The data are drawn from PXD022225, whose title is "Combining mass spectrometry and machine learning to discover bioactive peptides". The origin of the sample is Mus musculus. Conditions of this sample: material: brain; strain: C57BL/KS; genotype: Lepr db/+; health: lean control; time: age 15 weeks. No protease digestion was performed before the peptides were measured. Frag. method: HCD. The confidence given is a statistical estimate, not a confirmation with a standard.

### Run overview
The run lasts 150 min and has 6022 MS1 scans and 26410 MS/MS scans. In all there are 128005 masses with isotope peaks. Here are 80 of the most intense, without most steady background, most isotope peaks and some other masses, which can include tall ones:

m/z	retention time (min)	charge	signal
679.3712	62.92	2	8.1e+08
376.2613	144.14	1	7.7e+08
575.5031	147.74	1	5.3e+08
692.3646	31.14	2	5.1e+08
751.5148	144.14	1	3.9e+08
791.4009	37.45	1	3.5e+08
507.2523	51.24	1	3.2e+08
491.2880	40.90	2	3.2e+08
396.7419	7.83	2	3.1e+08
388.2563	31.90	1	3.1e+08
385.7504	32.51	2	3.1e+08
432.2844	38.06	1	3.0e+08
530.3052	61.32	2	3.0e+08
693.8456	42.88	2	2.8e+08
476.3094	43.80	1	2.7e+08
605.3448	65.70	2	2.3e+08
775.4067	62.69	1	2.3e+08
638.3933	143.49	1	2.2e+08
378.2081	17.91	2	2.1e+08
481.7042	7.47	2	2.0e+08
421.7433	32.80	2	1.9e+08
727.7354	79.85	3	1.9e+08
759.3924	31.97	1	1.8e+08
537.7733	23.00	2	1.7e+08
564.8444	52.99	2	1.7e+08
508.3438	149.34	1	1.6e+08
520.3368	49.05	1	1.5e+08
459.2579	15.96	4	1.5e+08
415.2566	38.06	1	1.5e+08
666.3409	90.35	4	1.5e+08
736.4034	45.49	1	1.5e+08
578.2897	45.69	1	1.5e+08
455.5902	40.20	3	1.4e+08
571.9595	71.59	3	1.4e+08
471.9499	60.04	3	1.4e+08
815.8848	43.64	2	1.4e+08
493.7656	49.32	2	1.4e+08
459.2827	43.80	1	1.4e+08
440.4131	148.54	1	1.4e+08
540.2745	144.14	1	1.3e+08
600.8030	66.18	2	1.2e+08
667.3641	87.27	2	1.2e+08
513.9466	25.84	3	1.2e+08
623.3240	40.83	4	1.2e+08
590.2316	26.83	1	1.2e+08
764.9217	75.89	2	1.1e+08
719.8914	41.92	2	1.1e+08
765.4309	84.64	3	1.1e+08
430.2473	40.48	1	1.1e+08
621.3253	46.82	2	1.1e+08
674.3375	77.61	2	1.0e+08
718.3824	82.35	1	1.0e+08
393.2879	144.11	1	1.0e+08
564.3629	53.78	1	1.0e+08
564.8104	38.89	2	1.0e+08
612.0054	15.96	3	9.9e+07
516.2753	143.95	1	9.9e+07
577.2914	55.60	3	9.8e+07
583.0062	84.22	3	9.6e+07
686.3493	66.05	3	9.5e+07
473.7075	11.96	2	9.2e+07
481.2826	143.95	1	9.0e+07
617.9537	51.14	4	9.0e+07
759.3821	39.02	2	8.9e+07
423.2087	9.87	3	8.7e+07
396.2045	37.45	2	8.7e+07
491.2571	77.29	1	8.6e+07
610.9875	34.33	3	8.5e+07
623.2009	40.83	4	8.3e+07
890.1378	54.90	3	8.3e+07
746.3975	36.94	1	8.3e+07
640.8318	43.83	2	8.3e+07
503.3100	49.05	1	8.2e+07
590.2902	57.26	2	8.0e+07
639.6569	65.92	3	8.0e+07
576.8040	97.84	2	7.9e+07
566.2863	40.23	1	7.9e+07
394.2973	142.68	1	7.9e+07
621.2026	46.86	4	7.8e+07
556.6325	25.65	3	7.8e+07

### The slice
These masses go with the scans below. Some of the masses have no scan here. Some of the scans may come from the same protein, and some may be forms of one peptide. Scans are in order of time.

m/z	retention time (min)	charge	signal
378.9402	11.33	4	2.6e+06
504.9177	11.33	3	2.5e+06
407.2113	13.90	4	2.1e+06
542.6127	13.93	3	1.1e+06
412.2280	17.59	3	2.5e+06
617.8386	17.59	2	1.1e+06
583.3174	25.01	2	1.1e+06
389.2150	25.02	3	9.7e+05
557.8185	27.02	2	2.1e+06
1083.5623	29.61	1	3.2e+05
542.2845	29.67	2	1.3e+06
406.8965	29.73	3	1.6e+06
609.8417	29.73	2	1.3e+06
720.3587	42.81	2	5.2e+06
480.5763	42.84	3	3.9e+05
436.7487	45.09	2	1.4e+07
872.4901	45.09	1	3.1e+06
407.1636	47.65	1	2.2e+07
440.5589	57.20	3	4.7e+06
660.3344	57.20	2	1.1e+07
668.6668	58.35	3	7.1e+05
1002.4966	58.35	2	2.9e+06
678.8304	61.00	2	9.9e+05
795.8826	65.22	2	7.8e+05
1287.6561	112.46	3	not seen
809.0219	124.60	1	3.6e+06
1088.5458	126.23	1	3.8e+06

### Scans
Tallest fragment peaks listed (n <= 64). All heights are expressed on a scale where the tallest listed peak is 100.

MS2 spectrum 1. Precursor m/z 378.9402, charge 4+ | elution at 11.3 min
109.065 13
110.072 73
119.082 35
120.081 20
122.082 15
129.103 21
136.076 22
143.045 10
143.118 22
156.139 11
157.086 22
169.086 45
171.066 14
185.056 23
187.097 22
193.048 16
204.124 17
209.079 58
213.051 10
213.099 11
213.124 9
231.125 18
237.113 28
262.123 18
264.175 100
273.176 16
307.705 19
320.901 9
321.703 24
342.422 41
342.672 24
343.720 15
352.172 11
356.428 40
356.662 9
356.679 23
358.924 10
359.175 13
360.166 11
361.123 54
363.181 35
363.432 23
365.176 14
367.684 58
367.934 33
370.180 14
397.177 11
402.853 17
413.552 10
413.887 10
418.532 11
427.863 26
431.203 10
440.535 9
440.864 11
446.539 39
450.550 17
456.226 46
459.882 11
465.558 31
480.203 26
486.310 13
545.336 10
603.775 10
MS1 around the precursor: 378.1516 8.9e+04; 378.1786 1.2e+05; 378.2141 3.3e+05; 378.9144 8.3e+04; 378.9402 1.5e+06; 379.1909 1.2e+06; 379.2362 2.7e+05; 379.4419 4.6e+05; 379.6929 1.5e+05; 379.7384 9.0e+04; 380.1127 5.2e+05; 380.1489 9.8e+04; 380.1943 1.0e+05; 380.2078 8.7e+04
Assignment: DNHRSFSDKHGLT-[Amidated] - 0.90
Marked peaks:
109.065 13 ?
110.072 73 H immonium
119.082 35 y1
120.081 20 F immonium
122.082 15 ?
129.103 21 ?
136.076 22 ?
143.045 10 ?
143.118 22 ?
156.139 11 ?
157.086 22 ?
169.086 45 ?
171.066 14 ?
185.056 23 ?
187.097 22 ?
193.048 16 ?
204.124 17 ?
209.079 58 ?
213.051 10 b2-17
213.099 11 ?
213.124 9 ?
231.125 18 ?
237.113 28 ?
262.123 18 b4(2+)
264.175 100 ?
273.176 16 ?
307.705 19 ?
320.901 9 ?
321.703 24 ?
342.422 41 ?
342.672 24 ?
343.720 15 ?
352.172 11 ?
356.428 40 ?
356.662 9 ?
356.679 23 ?
358.924 10 ?
359.175 13 ?
360.166 11 ?
361.123 54 ?
363.181 35 ?
363.432 23 ?
365.176 14 ?
367.684 58 ?
367.934 33 ?
370.180 14 ?
397.177 11 ?
402.853 17 ?
413.552 10 ?
413.887 10 ?
418.532 11 ?
427.863 26 b11(3+)
431.203 10 ?
440.535 9 ?
440.864 11 ?
446.539 39 ?
450.550 17 ?
456.226 46 ?
459.882 11 ?
465.558 31 b12(3+)
480.203 26 b8(2+)
486.310 13 ?
545.336 10 ?
603.775 10 b10-18(2+)

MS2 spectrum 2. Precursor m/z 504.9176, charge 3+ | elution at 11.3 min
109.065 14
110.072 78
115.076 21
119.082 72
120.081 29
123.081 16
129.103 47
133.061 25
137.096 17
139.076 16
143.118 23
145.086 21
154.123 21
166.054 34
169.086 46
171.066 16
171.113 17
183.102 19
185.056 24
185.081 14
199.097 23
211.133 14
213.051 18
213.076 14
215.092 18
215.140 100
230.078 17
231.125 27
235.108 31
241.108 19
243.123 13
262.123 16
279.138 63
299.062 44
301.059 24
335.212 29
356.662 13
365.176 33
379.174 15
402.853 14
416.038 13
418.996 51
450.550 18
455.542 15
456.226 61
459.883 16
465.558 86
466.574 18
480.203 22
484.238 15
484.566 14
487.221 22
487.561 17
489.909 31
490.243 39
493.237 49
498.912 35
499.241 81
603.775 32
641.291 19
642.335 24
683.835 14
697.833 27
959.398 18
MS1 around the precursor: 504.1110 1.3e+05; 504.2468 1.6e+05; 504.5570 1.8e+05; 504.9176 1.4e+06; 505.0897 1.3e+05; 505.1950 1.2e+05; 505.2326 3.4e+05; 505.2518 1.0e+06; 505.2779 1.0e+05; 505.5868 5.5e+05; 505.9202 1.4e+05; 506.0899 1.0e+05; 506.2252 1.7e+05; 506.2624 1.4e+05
Same neutral mass as scan 1, in a different charge state and at about the same time. The peaks in common include that scan's b4(2+), b8(2+) and y1.
Assignment: DNHRSFSDKHGLT-[Amidated] - 0.99
Marked peaks:
109.065 14 ?
110.072 78 H immonium
115.076 21 ?
119.082 72 y1
120.081 29 F immonium
123.081 16 ?
129.103 47 ?
133.061 25 ?
137.096 17 ?
139.076 16 ?
143.118 23 ?
145.086 21 ?
154.123 21 ?
166.054 34 ?
169.086 46 ?
171.066 16 ?
171.113 17 ?
183.102 19 ?
185.056 24 ?
185.081 14 ?
199.097 23 ?
211.133 14 ?
213.051 18 b2-17
213.076 14 ?
215.092 18 ?
215.140 100 ?
230.078 17 b2
231.125 27 ?
235.108 31 ?
241.108 19 ?
243.123 13 ?
262.123 16 b4(2+)
279.138 63 ?
299.062 44 ?
301.059 24 ?
335.212 29 ?
356.662 13 ?
365.176 33 ?
379.174 15 b6(2+)
402.853 14 ?
416.038 13 ?
418.996 51 ?
450.550 18 ?
455.542 15 ?
456.226 61 ?
459.883 16 ?
465.558 86 ?
466.574 18 y12(3+)
480.203 22 b8(2+)
484.238 15 ?
484.566 14 ?
487.221 22 ?
487.561 17 ?
489.909 31 ?
490.243 39 ?
493.237 49 ?
498.912 35 p-18(3+)
499.241 81 p-17(3+)
603.775 32 b10-18(2+)
641.291 19 b11(2+)
642.335 24 y11(2+)
683.835 14 ?
697.833 27 b12(2+)
959.398 18 b8

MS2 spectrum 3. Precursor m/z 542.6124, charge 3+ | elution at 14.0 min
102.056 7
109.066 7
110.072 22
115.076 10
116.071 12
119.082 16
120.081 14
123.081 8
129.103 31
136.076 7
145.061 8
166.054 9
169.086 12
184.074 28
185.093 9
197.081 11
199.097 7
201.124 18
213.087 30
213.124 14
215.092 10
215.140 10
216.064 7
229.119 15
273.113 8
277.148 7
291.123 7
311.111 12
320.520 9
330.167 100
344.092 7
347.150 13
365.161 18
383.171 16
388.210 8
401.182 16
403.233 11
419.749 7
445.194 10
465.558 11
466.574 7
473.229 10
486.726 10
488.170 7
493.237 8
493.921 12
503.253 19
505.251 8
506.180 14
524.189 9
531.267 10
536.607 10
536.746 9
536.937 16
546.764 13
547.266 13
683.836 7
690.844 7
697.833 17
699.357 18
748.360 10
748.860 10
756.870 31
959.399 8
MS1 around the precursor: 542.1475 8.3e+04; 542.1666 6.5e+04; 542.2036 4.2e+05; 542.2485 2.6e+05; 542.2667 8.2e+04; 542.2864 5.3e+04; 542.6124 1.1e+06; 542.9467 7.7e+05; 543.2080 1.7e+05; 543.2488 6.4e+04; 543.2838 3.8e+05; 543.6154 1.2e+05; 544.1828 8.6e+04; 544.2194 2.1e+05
Against scan 2, the neutral mass is about 113.08 Da heavier. Recurring here: that scan's y1 and y12(3+). Moved by the same mass, divided by the ion's charge: scan 2's b8(2+) to 536.746 (b9(2+) here), b11(2+) to 697.833 (b12(2+) here).
Assignment: IDNHRSFSDKHGLT-[Amidated] - 0.90
Marked peaks:
102.056 7 ?
109.066 7 ?
110.072 22 H immonium
115.076 10 ?
116.071 12 ?
119.082 16 y1
120.081 14 F immonium
123.081 8 ?
129.103 31 ?
136.076 7 ?
145.061 8 ?
166.054 9 ?
169.086 12 ?
184.074 28 ?
185.093 9 ?
197.081 11 ?
199.097 7 ?
201.124 18 a2
213.087 30 ?
213.124 14 ?
215.092 10 ?
215.140 10 ?
216.064 7 ?
229.119 15 b2
273.113 8 ?
277.148 7 ?
291.123 7 ?
311.111 12 ?
320.520 9 ?
330.167 100 ?
344.092 7 ?
347.150 13 ?
365.161 18 ?
383.171 16 ?
388.210 8 ?
401.182 16 ?
403.233 11 ?
419.749 7 ?
445.194 10 ?
465.558 11 ?
466.574 7 y12(3+)
473.229 10 ?
486.726 10 ?
488.170 7 ?
493.237 8 ?
493.921 12 ?
503.253 19 ?
505.251 8 ?
506.180 14 ?
524.189 9 ?
531.267 10 ?
536.607 10 p-18(3+)
536.746 9 b9(2+)
536.937 16 p-17(3+)
546.764 13 ?
547.266 13 ?
683.836 7 ?
690.844 7 y12-17(2+)
697.833 17 b12(2+)
699.357 18 y12(2+)
748.360 10 y13-17(2+)
748.860 10 y13-17(2+) 13C
756.870 31 y13(2+)
959.399 8 ?

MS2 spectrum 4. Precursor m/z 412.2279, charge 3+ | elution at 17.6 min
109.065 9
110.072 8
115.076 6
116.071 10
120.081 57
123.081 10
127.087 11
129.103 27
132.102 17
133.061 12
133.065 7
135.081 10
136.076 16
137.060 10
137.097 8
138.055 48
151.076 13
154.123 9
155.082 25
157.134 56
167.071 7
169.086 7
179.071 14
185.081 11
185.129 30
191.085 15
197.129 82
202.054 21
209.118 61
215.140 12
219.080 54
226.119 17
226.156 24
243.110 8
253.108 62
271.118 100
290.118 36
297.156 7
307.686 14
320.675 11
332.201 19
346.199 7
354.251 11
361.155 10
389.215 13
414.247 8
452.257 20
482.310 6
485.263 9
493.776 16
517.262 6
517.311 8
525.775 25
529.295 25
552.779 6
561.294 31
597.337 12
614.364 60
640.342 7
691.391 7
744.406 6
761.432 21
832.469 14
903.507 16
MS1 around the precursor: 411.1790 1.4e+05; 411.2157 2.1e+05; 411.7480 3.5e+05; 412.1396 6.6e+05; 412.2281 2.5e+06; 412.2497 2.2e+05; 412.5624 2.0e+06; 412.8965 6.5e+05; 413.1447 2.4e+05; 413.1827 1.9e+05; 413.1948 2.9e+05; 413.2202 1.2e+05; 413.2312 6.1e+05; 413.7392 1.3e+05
Assignment: LAM[Oxidation]AAFPKKQN - 0.99
Marked peaks:
109.065 9 ?
110.072 8 ?
115.076 6 ?
116.071 10 ?
120.081 57 F immonium
123.081 10 ?
127.087 11 ?
129.103 27 ?
132.102 17 ?
133.061 12 y1
133.065 7 ?
135.081 10 ?
136.076 16 ?
137.060 10 ?
137.097 8 ?
138.055 48 ?
151.076 13 ?
154.123 9 ?
155.082 25 ?
157.134 56 a2
167.071 7 ?
169.086 7 ?
179.071 14 ?
185.081 11 ?
185.129 30 b2
191.085 15 ?
197.129 82 ?
202.054 21 ?
209.118 61 ?
215.140 12 ?
219.080 54 ?
226.119 17 ?
226.156 24 ?
243.110 8 y2-18
253.108 62 ?
271.118 100 ?
290.118 36 int. AM[Oxidation]A
297.156 7 ?
307.686 14 y5(2+)
320.675 11 ?
332.201 19 ?
346.199 7 ?
354.251 11 int. PKK
361.155 10 int. AM[Oxidation]AA
389.215 13 y3
414.247 8 ?
452.257 20 y8(2+)
482.310 6 int. PKKQ
485.263 9 ?
493.776 16 y9-64(2+)
517.262 6 y9-17(2+)
517.311 8 y4
525.775 25 y9(2+)
529.295 25 y10-64(2+)
552.779 6 y10-17(2+)
561.294 31 y10(2+)
597.337 12 y5-17
614.364 60 y5
640.342 7 ?
691.391 7 ?
744.406 6 y6-17
761.432 21 y6
832.469 14 y7
903.507 16 y8

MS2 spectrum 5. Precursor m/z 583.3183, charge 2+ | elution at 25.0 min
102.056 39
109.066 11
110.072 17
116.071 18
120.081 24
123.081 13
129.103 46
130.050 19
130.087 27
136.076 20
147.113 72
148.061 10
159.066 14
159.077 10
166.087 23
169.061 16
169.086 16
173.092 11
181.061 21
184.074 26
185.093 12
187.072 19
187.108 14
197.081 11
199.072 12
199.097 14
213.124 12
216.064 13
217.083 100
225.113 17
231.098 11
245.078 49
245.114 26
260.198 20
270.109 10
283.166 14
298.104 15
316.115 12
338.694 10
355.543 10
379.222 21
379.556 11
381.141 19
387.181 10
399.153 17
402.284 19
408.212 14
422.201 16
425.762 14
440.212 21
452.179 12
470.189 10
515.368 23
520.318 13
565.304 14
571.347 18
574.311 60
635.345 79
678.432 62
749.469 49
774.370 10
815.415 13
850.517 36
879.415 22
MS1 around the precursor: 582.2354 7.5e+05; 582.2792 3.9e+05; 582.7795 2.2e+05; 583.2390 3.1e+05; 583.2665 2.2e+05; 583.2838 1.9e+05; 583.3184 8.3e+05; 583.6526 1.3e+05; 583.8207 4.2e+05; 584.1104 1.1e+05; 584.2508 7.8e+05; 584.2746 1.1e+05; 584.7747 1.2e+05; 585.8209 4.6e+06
Assignment: EGETAYIRVK - 0.99
Marked peaks:
102.056 39 a1
109.066 11 ?
110.072 17 ?
116.071 18 ?
120.081 24 ?
123.081 13 ?
129.103 46 y1-18
130.050 19 ?
130.087 27 y1-17
136.076 20 Y immonium
147.113 72 y1
148.061 10 ?
159.066 14 ?
159.077 10 a2
166.087 23 ?
169.061 16 b2-18
169.086 16 ?
173.092 11 ?
181.061 21 ?
184.074 26 ?
185.093 12 ?
187.072 19 b2
187.108 14 ?
197.081 11 ?
199.072 12 ?
199.097 14 ?
213.124 12 ?
216.064 13 ?
217.083 100 ?
225.113 17 ?
231.098 11 ?
245.078 49 ?
245.114 26 ?
260.198 20 ?
270.109 10 ?
283.166 14 ?
298.104 15 b3-18
316.115 12 b3
338.694 10 ?
355.543 10 ?
379.222 21 ?
379.556 11 ?
381.141 19 ?
387.181 10 ?
399.153 17 b4-18
402.284 19 y3
408.212 14 ?
422.201 16 ?
425.762 14 y7(2+)
440.212 21 ?
452.179 12 ?
470.189 10 b5-18
515.368 23 y4
520.318 13 ?
565.304 14 ?
571.347 18 ?
574.311 60 p-18(2+)
635.345 79 ?
678.432 62 y5
749.469 49 y6
774.370 10 ?
815.415 13 ?
850.517 36 y7
879.415 22 ?

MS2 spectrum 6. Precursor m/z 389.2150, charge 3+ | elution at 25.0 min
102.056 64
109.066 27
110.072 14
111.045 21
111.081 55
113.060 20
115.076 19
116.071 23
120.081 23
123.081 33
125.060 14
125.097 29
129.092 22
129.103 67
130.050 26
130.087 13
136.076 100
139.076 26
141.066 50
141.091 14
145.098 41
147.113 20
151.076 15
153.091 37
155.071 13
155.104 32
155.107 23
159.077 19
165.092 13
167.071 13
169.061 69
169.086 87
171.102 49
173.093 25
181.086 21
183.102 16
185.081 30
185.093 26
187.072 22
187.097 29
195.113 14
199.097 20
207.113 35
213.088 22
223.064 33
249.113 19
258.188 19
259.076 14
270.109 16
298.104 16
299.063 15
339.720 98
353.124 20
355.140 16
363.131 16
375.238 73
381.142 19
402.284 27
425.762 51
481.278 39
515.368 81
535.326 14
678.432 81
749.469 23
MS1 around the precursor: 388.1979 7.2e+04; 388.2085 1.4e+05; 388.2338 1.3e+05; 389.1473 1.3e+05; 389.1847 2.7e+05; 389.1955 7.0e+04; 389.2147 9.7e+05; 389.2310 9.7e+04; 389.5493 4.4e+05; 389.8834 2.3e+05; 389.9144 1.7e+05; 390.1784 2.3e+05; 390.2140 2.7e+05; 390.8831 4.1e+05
The same neutral mass as scan 5, at another charge and at about the same time. The peaks in common include that scan's b2, y1, y3, y4, y5, y6 and y7(2+).
Assignment: EGETAYIRVK - 0.99
Marked peaks:
102.056 64 a1
109.066 27 ?
110.072 14 ?
111.045 21 ?
111.081 55 ?
113.060 20 ?
115.076 19 ?
116.071 23 ?
120.081 23 ?
123.081 33 ?
125.060 14 ?
125.097 29 ?
129.092 22 ?
129.103 67 y1-18
130.050 26 ?
130.087 13 y1-17
136.076 100 Y immonium
139.076 26 ?
141.066 50 ?
141.091 14 ?
145.098 41 ?
147.113 20 y1
151.076 15 ?
153.091 37 ?
155.071 13 ?
155.104 32 ?
155.107 23 ?
159.077 19 a2
165.092 13 ?
167.071 13 ?
169.061 69 b2-18
169.086 87 ?
171.102 49 ?
173.093 25 ?
181.086 21 ?
183.102 16 ?
185.081 30 ?
185.093 26 ?
187.072 22 b2
187.097 29 ?
195.113 14 ?
199.097 20 ?
207.113 35 ?
213.088 22 ?
223.064 33 ?
249.113 19 ?
258.188 19 y4(2+)
259.076 14 ?
270.109 16 ?
298.104 16 b3-18
299.063 15 ?
339.720 98 y5(2+)
353.124 20 ?
355.140 16 ?
363.131 16 ?
375.238 73 y6(2+)
381.142 19 ?
402.284 27 y3
425.762 51 y7(2+)
481.278 39 y8-18(2+)
515.368 81 y4
535.326 14 ?
678.432 81 y5
749.469 23 y6

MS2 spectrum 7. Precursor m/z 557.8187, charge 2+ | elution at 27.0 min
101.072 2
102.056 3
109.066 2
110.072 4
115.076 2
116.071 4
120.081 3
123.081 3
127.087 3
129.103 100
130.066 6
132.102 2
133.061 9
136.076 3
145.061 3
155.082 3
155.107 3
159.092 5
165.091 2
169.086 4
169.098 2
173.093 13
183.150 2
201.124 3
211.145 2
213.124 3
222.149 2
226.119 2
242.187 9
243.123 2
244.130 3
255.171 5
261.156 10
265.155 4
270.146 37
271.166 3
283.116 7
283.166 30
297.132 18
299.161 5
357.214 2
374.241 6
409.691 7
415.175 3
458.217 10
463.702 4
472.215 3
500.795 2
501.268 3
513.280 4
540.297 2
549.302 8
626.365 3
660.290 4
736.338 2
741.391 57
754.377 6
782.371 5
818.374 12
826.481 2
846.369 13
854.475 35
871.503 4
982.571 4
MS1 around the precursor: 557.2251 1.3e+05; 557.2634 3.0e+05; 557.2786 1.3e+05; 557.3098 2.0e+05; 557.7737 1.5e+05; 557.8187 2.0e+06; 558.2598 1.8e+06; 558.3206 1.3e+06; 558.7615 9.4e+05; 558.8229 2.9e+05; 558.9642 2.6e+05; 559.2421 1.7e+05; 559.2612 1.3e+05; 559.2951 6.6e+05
Assignment: GAIRDIDLKN - 0.99
Marked peaks:
101.072 2 a2
102.056 3 ?
109.066 2 ?
110.072 4 ?
115.076 2 ?
116.071 4 ?
120.081 3 ?
123.081 3 ?
127.087 3 ?
129.103 100 ?
130.066 6 ?
132.102 2 ?
133.061 9 y1
136.076 3 ?
145.061 3 ?
155.082 3 ?
155.107 3 ?
159.092 5 ?
165.091 2 ?
169.086 4 ?
169.098 2 ?
173.093 13 ?
183.150 2 ?
201.124 3 ?
211.145 2 ?
213.124 3 ?
222.149 2 ?
226.119 2 ?
242.187 9 ?
243.123 2 ?
244.130 3 y2-17
255.171 5 ?
261.156 10 y2
265.155 4 ?
270.146 37 ?
271.166 3 ?
283.116 7 ?
283.166 30 ?
297.132 18 ?
299.161 5 ?
357.214 2 y3-17
374.241 6 y3
409.691 7 ?
415.175 3 ?
458.217 10 ?
463.702 4 ?
472.215 3 ?
500.795 2 ?
501.268 3 ?
513.280 4 b5
540.297 2 ?
549.302 8 p-17(2+)
626.365 3 b6
660.290 4 ?
736.338 2 ?
741.391 57 b7
754.377 6 ?
782.371 5 ?
818.374 12 ?
826.481 2 a8
846.369 13 ?
854.475 35 b8
871.503 4 ?
982.571 4 b9

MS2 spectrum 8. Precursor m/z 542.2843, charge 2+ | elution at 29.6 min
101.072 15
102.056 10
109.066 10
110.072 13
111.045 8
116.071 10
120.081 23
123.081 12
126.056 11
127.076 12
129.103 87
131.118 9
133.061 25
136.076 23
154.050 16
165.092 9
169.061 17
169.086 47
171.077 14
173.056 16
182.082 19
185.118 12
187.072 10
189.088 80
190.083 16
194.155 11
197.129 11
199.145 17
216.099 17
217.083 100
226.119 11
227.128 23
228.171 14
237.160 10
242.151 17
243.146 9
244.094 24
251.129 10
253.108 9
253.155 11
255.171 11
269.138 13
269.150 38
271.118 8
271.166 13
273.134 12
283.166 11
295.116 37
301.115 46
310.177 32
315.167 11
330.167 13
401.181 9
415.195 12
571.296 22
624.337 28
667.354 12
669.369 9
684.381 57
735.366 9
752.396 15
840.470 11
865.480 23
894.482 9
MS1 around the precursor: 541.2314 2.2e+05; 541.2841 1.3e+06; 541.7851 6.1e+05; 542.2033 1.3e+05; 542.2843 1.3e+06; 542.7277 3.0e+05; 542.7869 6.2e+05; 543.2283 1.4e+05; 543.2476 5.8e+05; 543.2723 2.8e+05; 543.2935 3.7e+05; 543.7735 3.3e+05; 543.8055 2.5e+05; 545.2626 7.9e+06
Assignment: [Acetyl]-SGGGVIRGPAGN - 0.99
Marked peaks:
101.072 15 ?
102.056 10 a1
109.066 10 ?
110.072 13 ?
111.045 8 ?
116.071 10 ?
120.081 23 ?
123.081 12 ?
126.056 11 ?
127.076 12 ?
129.103 87 ?
131.118 9 ?
133.061 25 y1
136.076 23 ?
154.050 16 ?
165.092 9 ?
169.061 17 b2-18
169.086 47 ?
171.077 14 ?
173.056 16 y2-17
182.082 19 ?
185.118 12 ?
187.072 10 b2
189.088 80 ?
190.083 16 y2
194.155 11 ?
197.129 11 ?
199.145 17 ?
216.099 17 a3
217.083 100 ?
226.119 11 int. GPA
227.128 23 ?
228.171 14 ?
237.160 10 ?
242.151 17 ?
243.146 9 ?
244.094 24 b3
251.129 10 ?
253.108 9 ?
253.155 11 ?
255.171 11 ?
269.138 13 ?
269.150 38 ?
271.118 8 ?
271.166 13 ?
273.134 12 ?
283.166 11 ?
295.116 37 ?
301.115 46 b4
310.177 32 ?
315.167 11 ?
330.167 13 ?
401.181 9 ?
415.195 12 y5
571.296 22 y6
624.337 28 ?
667.354 12 y7-17
669.369 9 b7
684.381 57 y7
735.366 9 ?
752.396 15 ?
840.470 11 y9
865.480 23 ?
894.482 9 b10

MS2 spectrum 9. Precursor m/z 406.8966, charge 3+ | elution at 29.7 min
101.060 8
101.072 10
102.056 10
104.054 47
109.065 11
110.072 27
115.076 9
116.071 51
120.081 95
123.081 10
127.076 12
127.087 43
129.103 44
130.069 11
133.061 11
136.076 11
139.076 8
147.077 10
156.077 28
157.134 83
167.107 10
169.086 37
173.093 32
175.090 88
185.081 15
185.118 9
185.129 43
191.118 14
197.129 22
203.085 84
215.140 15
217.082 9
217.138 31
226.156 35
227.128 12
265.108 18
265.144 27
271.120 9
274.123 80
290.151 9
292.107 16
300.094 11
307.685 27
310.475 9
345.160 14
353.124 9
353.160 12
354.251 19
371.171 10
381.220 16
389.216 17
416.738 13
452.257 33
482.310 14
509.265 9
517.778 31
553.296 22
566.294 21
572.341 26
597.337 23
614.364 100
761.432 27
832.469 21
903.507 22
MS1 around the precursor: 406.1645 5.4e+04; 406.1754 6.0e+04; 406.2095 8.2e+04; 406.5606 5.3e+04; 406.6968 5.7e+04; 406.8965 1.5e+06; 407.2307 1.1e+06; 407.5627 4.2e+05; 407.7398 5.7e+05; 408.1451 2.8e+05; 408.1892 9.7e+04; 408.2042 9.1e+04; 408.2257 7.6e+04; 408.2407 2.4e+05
Compared with scan 4, this peptide measures about 15.99 Da lighter. The peaks in common include scan 4's y1, y3, y5, y5(2+), y6, y7, y8 and y8(2+). Moved by the same mass, divided by the ion's charge: scan 4's y9(2+) to 517.778, y10(2+) to 553.296.
Assignment: LAMAAFPKKQN - 0.99
Marked peaks:
101.060 8 ?
101.072 10 Q immonium
102.056 10 ?
104.054 47 M immonium
109.065 11 ?
110.072 27 ?
115.076 9 ?
116.071 51 ?
120.081 95 F immonium
123.081 10 ?
127.076 12 ?
127.087 43 ?
129.103 44 ?
130.069 11 ?
133.061 11 y1
136.076 11 ?
139.076 8 ?
147.077 10 ?
156.077 28 ?
157.134 83 a2
167.107 10 ?
169.086 37 ?
173.093 32 ?
175.090 88 ?
185.081 15 ?
185.118 9 ?
185.129 43 b2
191.118 14 ?
197.129 22 ?
203.085 84 ?
215.140 15 ?
217.082 9 ?
217.138 31 ?
226.156 35 ?
227.128 12 ?
265.108 18 ?
265.144 27 ?
271.120 9 ?
274.123 80 int. AMA
290.151 9 int. AAF
292.107 16 ?
300.094 11 ?
307.685 27 y5(2+)
310.475 9 ?
345.160 14 int. AMAA
353.124 9 ?
353.160 12 ?
354.251 19 int. PKK
371.171 10 ?
381.220 16 y6(2+)
389.216 17 y3
416.738 13 y7(2+)
452.257 33 y8(2+)
482.310 14 int. PKKQ
509.265 9 y9-17(2+)
517.778 31 y9(2+)
553.296 22 y10(2+)
566.294 21 ?
572.341 26 ?
597.337 23 y5-17
614.364 100 y5
761.432 27 y6
832.469 21 y7
903.507 22 y8

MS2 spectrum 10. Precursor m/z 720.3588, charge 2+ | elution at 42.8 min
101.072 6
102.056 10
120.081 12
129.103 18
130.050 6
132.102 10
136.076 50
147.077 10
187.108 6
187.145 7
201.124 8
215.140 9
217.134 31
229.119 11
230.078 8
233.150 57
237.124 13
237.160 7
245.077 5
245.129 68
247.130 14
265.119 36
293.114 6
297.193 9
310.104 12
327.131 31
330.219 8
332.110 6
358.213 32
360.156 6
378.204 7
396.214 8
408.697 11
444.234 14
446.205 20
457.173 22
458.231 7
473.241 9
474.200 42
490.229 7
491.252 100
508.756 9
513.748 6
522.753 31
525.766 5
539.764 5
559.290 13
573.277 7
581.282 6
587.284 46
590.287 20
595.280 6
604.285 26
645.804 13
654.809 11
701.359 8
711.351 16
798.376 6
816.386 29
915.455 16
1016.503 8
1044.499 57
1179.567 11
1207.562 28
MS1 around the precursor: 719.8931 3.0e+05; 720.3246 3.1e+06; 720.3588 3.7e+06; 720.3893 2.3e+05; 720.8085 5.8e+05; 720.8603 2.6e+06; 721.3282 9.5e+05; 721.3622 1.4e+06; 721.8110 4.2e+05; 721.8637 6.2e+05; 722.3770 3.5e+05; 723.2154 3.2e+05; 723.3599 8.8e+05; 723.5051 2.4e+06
Assignment: [Acetyl]-SRKASEDVEYTL - 0.99
Marked peaks:
101.072 6 ?
102.056 10 a1
120.081 12 ?
129.103 18 ?
130.050 6 b1
132.102 10 y1
136.076 50 Y immonium
147.077 10 ?
187.108 6 ?
187.145 7 ?
201.124 8 ?
215.140 9 y2-18
217.134 31 ?
229.119 11 ?
230.078 8 ?
233.150 57 y2
237.124 13 ?
237.160 7 ?
245.077 5 ?
245.129 68 ?
247.130 14 ?
265.119 36 ?
293.114 6 ?
297.193 9 ?
310.104 12 ?
327.131 31 ?
330.219 8 ?
332.110 6 int. SED
358.213 32 ?
360.156 6 ?
378.204 7 y3-18
396.214 8 y3
408.697 11 b7(2+)
444.234 14 ?
446.205 20 ?
457.173 22 ?
458.231 7 b8(2+)
473.241 9 ?
474.200 42 ?
490.229 7 ?
491.252 100 ?
508.756 9 ?
513.748 6 b9-18(2+)
522.753 31 b9(2+)
525.766 5 ?
539.764 5 ?
559.290 13 ?
573.277 7 ?
581.282 6 ?
587.284 46 ?
590.287 20 ?
595.280 6 b10-18(2+)
604.285 26 b10(2+)
645.804 13 b11-18(2+)
654.809 11 b11(2+)
701.359 8 b6
711.351 16 p-18(2+)
798.376 6 b7-18
816.386 29 b7
915.455 16 b8
1016.503 8 a9
1044.499 57 b9
1179.567 11 a10
1207.562 28 b10

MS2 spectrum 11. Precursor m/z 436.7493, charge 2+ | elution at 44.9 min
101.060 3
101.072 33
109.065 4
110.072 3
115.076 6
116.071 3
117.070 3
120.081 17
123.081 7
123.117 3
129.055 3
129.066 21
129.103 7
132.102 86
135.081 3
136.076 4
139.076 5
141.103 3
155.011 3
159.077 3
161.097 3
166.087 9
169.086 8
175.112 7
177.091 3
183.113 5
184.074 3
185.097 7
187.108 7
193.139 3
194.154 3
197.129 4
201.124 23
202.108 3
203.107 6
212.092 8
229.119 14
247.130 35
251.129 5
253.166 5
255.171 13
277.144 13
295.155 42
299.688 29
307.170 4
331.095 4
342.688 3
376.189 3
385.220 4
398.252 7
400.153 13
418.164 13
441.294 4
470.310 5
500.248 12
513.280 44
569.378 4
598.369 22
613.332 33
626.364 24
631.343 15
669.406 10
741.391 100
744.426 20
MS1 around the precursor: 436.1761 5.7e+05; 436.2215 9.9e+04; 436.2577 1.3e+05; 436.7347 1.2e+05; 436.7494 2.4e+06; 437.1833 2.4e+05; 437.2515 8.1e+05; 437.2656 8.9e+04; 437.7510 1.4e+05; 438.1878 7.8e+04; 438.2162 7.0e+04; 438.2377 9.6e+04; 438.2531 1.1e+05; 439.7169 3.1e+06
Against scan 7, this peptide measures about 242.14 Da lighter. Recurring here: that scan's b5, b6 and b7. Moved by the same mass: that scan's y3 to 132.102 (y1 here).
Assignment: GAIRDIDL - 0.99
Marked peaks:
101.060 3 ?
101.072 33 a2
109.065 4 ?
110.072 3 ?
115.076 6 ?
116.071 3 ?
117.070 3 ?
120.081 17 ?
123.081 7 ?
123.117 3 ?
129.055 3 ?
129.066 21 b2
129.103 7 ?
132.102 86 y1
135.081 3 ?
136.076 4 ?
139.076 5 ?
141.103 3 ?
155.011 3 ?
159.077 3 ?
161.097 3 ?
166.087 9 ?
169.086 8 ?
175.112 7 ?
177.091 3 ?
183.113 5 ?
184.074 3 ?
185.097 7 ?
187.108 7 ?
193.139 3 ?
194.154 3 ?
197.129 4 ?
201.124 23 ?
202.108 3 ?
203.107 6 ?
212.092 8 ?
229.119 14 y2-18
247.130 35 y2
251.129 5 ?
253.166 5 ?
255.171 13 ?
277.144 13 ?
295.155 42 ?
299.688 29 ?
307.170 4 y5-18(2+)
331.095 4 ?
342.688 3 ?
376.189 3 ?
385.220 4 int. IRD
398.252 7 b4
400.153 13 ?
418.164 13 ?
441.294 4 ?
470.310 5 ?
500.248 12 int. RDID
513.280 44 b5
569.378 4 ?
598.369 22 a6
613.332 33 y5-18
626.364 24 b6
631.343 15 y5
669.406 10 ?
741.391 100 b7
744.426 20 y6

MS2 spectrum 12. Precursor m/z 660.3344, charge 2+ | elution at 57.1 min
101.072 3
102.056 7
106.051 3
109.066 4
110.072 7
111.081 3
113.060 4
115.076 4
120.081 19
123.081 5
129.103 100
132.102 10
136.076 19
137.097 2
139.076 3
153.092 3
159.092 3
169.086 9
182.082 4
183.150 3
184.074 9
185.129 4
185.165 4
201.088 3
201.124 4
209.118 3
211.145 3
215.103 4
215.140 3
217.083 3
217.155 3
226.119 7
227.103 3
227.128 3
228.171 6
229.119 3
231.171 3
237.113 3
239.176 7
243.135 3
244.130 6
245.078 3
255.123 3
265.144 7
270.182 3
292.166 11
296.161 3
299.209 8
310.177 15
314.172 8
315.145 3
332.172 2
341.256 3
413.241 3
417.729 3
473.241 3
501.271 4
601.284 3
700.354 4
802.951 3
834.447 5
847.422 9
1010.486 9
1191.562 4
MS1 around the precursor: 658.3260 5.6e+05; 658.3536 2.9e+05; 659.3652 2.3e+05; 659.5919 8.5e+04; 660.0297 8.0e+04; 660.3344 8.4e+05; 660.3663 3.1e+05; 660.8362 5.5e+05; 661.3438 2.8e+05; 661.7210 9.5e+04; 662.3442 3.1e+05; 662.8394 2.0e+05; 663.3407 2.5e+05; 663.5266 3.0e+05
Assignment: KDIEDVFYKY - 0.99
Marked peaks:
101.072 3 ?
102.056 7 E immonium
106.051 3 ?
109.066 4 ?
110.072 7 ?
111.081 3 ?
113.060 4 ?
115.076 4 ?
120.081 19 F immonium
123.081 5 ?
129.103 100 ?
132.102 10 ?
136.076 19 Y immonium
137.097 2 ?
139.076 3 ?
153.092 3 ?
159.092 3 ?
169.086 9 ?
182.082 4 y1
183.150 3 ?
184.074 9 ?
185.129 4 ?
185.165 4 ?
201.088 3 ?
201.124 4 ?
209.118 3 ?
211.145 3 ?
215.103 4 ?
215.140 3 ?
217.083 3 ?
217.155 3 ?
226.119 7 b2-18
227.103 3 b2-17
227.128 3 ?
228.171 6 ?
229.119 3 ?
231.171 3 ?
237.113 3 ?
239.176 7 ?
243.135 3 ?
244.130 6 b2
245.078 3 ?
255.123 3 ?
265.144 7 ?
270.182 3 ?
292.166 11 y2-18
296.161 3 ?
299.209 8 ?
310.177 15 y2
314.172 8 ?
315.145 3 ?
332.172 2 ?
341.256 3 ?
413.241 3 ?
417.729 3 ?
473.241 3 y3
501.271 4 ?
601.284 3 b5
700.354 4 b6
802.951 3 ?
834.447 5 ?
847.422 9 b7
1010.486 9 b8
1191.562 4 y9

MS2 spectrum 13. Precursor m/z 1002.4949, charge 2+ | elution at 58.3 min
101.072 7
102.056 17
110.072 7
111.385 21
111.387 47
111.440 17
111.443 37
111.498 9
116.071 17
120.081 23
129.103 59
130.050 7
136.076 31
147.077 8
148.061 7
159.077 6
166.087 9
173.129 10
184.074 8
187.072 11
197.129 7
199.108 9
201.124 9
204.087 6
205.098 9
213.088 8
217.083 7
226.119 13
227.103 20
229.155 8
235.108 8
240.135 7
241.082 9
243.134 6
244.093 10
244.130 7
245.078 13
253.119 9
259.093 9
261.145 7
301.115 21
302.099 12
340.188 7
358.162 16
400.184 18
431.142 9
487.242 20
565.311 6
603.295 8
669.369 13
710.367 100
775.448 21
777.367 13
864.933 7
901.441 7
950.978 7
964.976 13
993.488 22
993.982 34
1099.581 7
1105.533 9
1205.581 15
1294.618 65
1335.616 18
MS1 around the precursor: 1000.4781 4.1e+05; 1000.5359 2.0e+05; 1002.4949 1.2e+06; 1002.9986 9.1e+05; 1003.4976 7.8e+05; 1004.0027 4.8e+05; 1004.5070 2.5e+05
Against scan 8, this peptide measures about 920.42 Da heavier. Recurring here: that scan's b2, b3, b4 and b7. Shifted by that mass: scan 8's y5 to 1335.616 (y13 here).
Assignment: [Acetyl]-SGGGVIRGPAGNNDCRIYVG - 0.90
Marked peaks:
101.072 7 ?
102.056 17 a1
110.072 7 ?
111.385 21 ?
111.387 47 ?
111.440 17 ?
111.443 37 ?
111.498 9 ?
116.071 17 ?
120.081 23 ?
129.103 59 ?
130.050 7 b1
136.076 31 Y immonium
147.077 8 ?
148.061 7 ?
159.077 6 a2
166.087 9 ?
173.129 10 ?
184.074 8 ?
187.072 11 b2
197.129 7 ?
199.108 9 ?
201.124 9 ?
204.087 6 ?
205.098 9 ?
213.088 8 ?
217.083 7 ?
226.119 13 int. GPA
227.103 20 ?
229.155 8 ?
235.108 8 ?
240.135 7 ?
241.082 9 ?
243.134 6 ?
244.093 10 b3
244.130 7 ?
245.078 13 ?
253.119 9 ?
259.093 9 ?
261.145 7 ?
301.115 21 b4
302.099 12 ?
340.188 7 ?
358.162 16 ?
400.184 18 b5
431.142 9 ?
487.242 20 ?
565.311 6 ?
603.295 8 ?
669.369 13 b7
710.367 100 y6
775.448 21 ?
777.367 13 b16(2+)
864.933 7 ?
901.441 7 ?
950.978 7 ?
964.976 13 b19(2+)
993.488 22 p-18(2+)
993.982 34 p-17(2+)
1099.581 7 ?
1105.533 9 ?
1205.581 15 ?
1294.618 65 b14
1335.616 18 y13

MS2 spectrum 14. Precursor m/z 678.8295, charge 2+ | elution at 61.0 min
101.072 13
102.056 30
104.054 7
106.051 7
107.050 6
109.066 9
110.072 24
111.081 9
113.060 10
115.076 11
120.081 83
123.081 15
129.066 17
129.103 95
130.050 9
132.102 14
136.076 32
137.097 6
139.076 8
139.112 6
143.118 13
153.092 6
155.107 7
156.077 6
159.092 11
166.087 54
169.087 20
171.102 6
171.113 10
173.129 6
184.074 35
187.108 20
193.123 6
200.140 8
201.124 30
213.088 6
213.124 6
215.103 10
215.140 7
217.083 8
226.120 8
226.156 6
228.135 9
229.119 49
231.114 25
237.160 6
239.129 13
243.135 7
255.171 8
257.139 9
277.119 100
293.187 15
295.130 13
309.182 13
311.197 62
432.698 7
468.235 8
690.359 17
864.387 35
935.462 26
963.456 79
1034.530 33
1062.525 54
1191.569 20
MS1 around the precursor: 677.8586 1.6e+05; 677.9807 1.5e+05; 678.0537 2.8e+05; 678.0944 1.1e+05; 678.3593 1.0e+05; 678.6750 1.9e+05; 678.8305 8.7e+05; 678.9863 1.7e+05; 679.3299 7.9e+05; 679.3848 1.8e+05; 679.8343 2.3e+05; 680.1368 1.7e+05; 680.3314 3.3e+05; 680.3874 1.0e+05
Assignment: DVYRDGTGVVEF - 0.90
Marked peaks:
101.072 13 ?
102.056 30 E immonium
104.054 7 ?
106.051 7 ?
107.050 6 ?
109.066 9 ?
110.072 24 ?
111.081 9 ?
113.060 10 ?
115.076 11 ?
120.081 83 F immonium
123.081 15 ?
129.066 17 ?
129.103 95 ?
130.050 9 ?
132.102 14 ?
136.076 32 Y immonium
137.097 6 ?
139.076 8 ?
139.112 6 ?
143.118 13 ?
153.092 6 ?
155.107 7 ?
156.077 6 ?
159.092 11 ?
166.087 54 y1
169.087 20 ?
171.102 6 ?
171.113 10 ?
173.129 6 ?
184.074 35 ?
187.108 20 a2
193.123 6 ?
200.140 8 ?
201.124 30 int. VE-28
213.088 6 ?
213.124 6 ?
215.103 10 b2
215.140 7 ?
217.083 8 ?
226.120 8 ?
226.156 6 ?
228.135 9 ?
229.119 49 int. VE
231.114 25 ?
237.160 6 ?
239.129 13 ?
243.135 7 ?
255.171 8 ?
257.139 9 ?
277.119 100 y2-18
293.187 15 ?
295.130 13 y2
309.182 13 ?
311.197 62 ?
432.698 7 b8(2+)
468.235 8 ?
690.359 17 ?
864.387 35 b8
935.462 26 a9
963.456 79 b9
1034.530 33 a10
1062.525 54 b10
1191.569 20 b11

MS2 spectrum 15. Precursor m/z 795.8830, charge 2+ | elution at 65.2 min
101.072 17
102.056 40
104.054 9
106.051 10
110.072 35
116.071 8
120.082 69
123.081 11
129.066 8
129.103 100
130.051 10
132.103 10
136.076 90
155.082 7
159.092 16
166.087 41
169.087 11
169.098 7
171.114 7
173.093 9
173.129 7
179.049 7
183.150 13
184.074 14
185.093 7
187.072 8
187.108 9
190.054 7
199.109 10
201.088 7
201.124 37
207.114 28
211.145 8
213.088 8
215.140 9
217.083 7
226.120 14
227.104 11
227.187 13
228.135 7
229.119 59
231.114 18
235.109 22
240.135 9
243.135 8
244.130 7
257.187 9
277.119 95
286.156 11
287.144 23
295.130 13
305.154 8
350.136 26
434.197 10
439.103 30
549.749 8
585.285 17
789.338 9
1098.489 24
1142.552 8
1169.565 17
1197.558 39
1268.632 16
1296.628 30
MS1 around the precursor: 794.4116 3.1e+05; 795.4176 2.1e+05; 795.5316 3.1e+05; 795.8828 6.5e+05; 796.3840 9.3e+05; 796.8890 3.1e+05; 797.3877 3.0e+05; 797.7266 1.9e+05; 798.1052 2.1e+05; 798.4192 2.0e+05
Against scan 14, the neutral mass is about 234.11 Da heavier. Shared peaks include scan 14's y1 and y2. Moved by the same mass, divided by the ion's charge: that scan's b8 to 1098.489 (b10 here), b8(2+) to 549.749 (b10(2+) here), b9 to 1197.558 (b11 here), b10 to 1296.628 (b12 here).
Assignment: YADVYRDGTGVVEF - 0.99
Marked peaks:
101.072 17 ?
102.056 40 E immonium
104.054 9 ?
106.051 10 ?
110.072 35 ?
116.071 8 ?
120.082 69 F immonium
123.081 11 ?
129.066 8 ?
129.103 100 ?
130.051 10 ?
132.103 10 ?
136.076 90 Y immonium
155.082 7 ?
159.092 16 ?
166.087 41 y1
169.087 11 ?
169.098 7 ?
171.114 7 ?
173.093 9 ?
173.129 7 ?
179.049 7 ?
183.150 13 ?
184.074 14 ?
185.093 7 ?
187.072 8 ?
187.108 9 ?
190.054 7 ?
199.109 10 ?
201.088 7 ?
201.124 37 ?
207.114 28 a2
211.145 8 ?
213.088 8 ?
215.140 9 ?
217.083 7 ?
226.120 14 ?
227.104 11 ?
227.187 13 ?
228.135 7 ?
229.119 59 ?
231.114 18 ?
235.109 22 b2
240.135 9 ?
243.135 8 ?
244.130 7 ?
257.187 9 ?
277.119 95 y2-18
286.156 11 ?
287.144 23 ?
295.130 13 y2
305.154 8 ?
350.136 26 b3
434.197 10 ?
439.103 30 ?
549.749 8 b10(2+)
585.285 17 ?
789.338 9 ?
1098.489 24 b10
1142.552 8 y10
1169.565 17 a11
1197.558 39 b11
1268.632 16 a12
1296.628 30 b12

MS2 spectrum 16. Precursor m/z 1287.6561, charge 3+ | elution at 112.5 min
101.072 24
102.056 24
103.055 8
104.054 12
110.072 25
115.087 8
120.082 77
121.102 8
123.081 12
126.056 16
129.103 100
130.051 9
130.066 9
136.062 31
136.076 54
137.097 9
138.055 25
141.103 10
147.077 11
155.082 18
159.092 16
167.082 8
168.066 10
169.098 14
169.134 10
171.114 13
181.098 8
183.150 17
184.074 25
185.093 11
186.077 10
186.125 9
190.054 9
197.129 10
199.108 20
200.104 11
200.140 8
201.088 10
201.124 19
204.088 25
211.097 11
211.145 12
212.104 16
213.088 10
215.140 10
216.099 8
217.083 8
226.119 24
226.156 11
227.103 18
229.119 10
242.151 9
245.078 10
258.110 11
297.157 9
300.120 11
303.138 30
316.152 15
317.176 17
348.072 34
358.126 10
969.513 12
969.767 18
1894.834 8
Assignment: none found

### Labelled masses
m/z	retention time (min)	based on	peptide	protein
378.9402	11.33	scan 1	DNHRSFSDKHGLT-[Amidated]	Gal
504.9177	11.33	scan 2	DNHRSFSDKHGLT-[Amidated]	Gal
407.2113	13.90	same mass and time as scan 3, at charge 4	IDNHRSFSDKHGLT-[Amidated]	Gal
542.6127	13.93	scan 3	IDNHRSFSDKHGLT-[Amidated]	Gal
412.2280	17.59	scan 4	LAM[Oxidation]AAFPKKQN	Cox7a2
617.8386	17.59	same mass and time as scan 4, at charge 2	LAM[Oxidation]AAFPKKQN	Cox7a2
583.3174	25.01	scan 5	EGETAYIRVK	Srsf1
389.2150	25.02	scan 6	EGETAYIRVK	Srsf1
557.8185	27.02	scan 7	GAIRDIDLKN	Srsf1
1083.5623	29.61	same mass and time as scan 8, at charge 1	[Acetyl]-SGGGVIRGPAGN	Srsf1
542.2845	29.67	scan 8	[Acetyl]-SGGGVIRGPAGN	Srsf1
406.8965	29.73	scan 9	LAMAAFPKKQN	Cox7a2
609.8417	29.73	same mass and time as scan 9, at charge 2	LAMAAFPKKQN	Cox7a2
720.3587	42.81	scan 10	[Acetyl]-SRKASEDVEYTL	Slc2a13
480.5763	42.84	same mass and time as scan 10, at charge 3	[Acetyl]-SRKASEDVEYTL	Slc2a13
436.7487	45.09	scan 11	GAIRDIDL	Srsf1
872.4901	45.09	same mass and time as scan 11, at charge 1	GAIRDIDL	Srsf1
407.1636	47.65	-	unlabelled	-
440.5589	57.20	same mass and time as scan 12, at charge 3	KDIEDVFYKY	Srsf1
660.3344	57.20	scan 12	KDIEDVFYKY	Srsf1
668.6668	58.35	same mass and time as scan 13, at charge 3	[Acetyl]-SGGGVIRGPAGNNDCRIYVG	Srsf1
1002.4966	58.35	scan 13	[Acetyl]-SGGGVIRGPAGNNDCRIYVG	Srsf1
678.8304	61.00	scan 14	DVYRDGTGVVEF	Srsf1
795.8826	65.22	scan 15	YADVYRDGTGVVEF	Srsf1
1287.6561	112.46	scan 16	unlabelled	-
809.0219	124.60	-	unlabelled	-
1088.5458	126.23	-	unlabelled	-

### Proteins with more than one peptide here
- Scans 1, 2 and 3: 2 peptides of Galanin peptides (Gal, P47212). These scans cover residues 48-61 of its 124 residues.
- Scans 5, 6, 7, 8, 11, 12, 13, 14 and 15: 8 peptides of Serine/arginine-rich splicing factor 1 (Srsf1, Q6PDM2). These scans cover residues 2-21, 30-49, 149-162 and 184-193 of its 248 residues.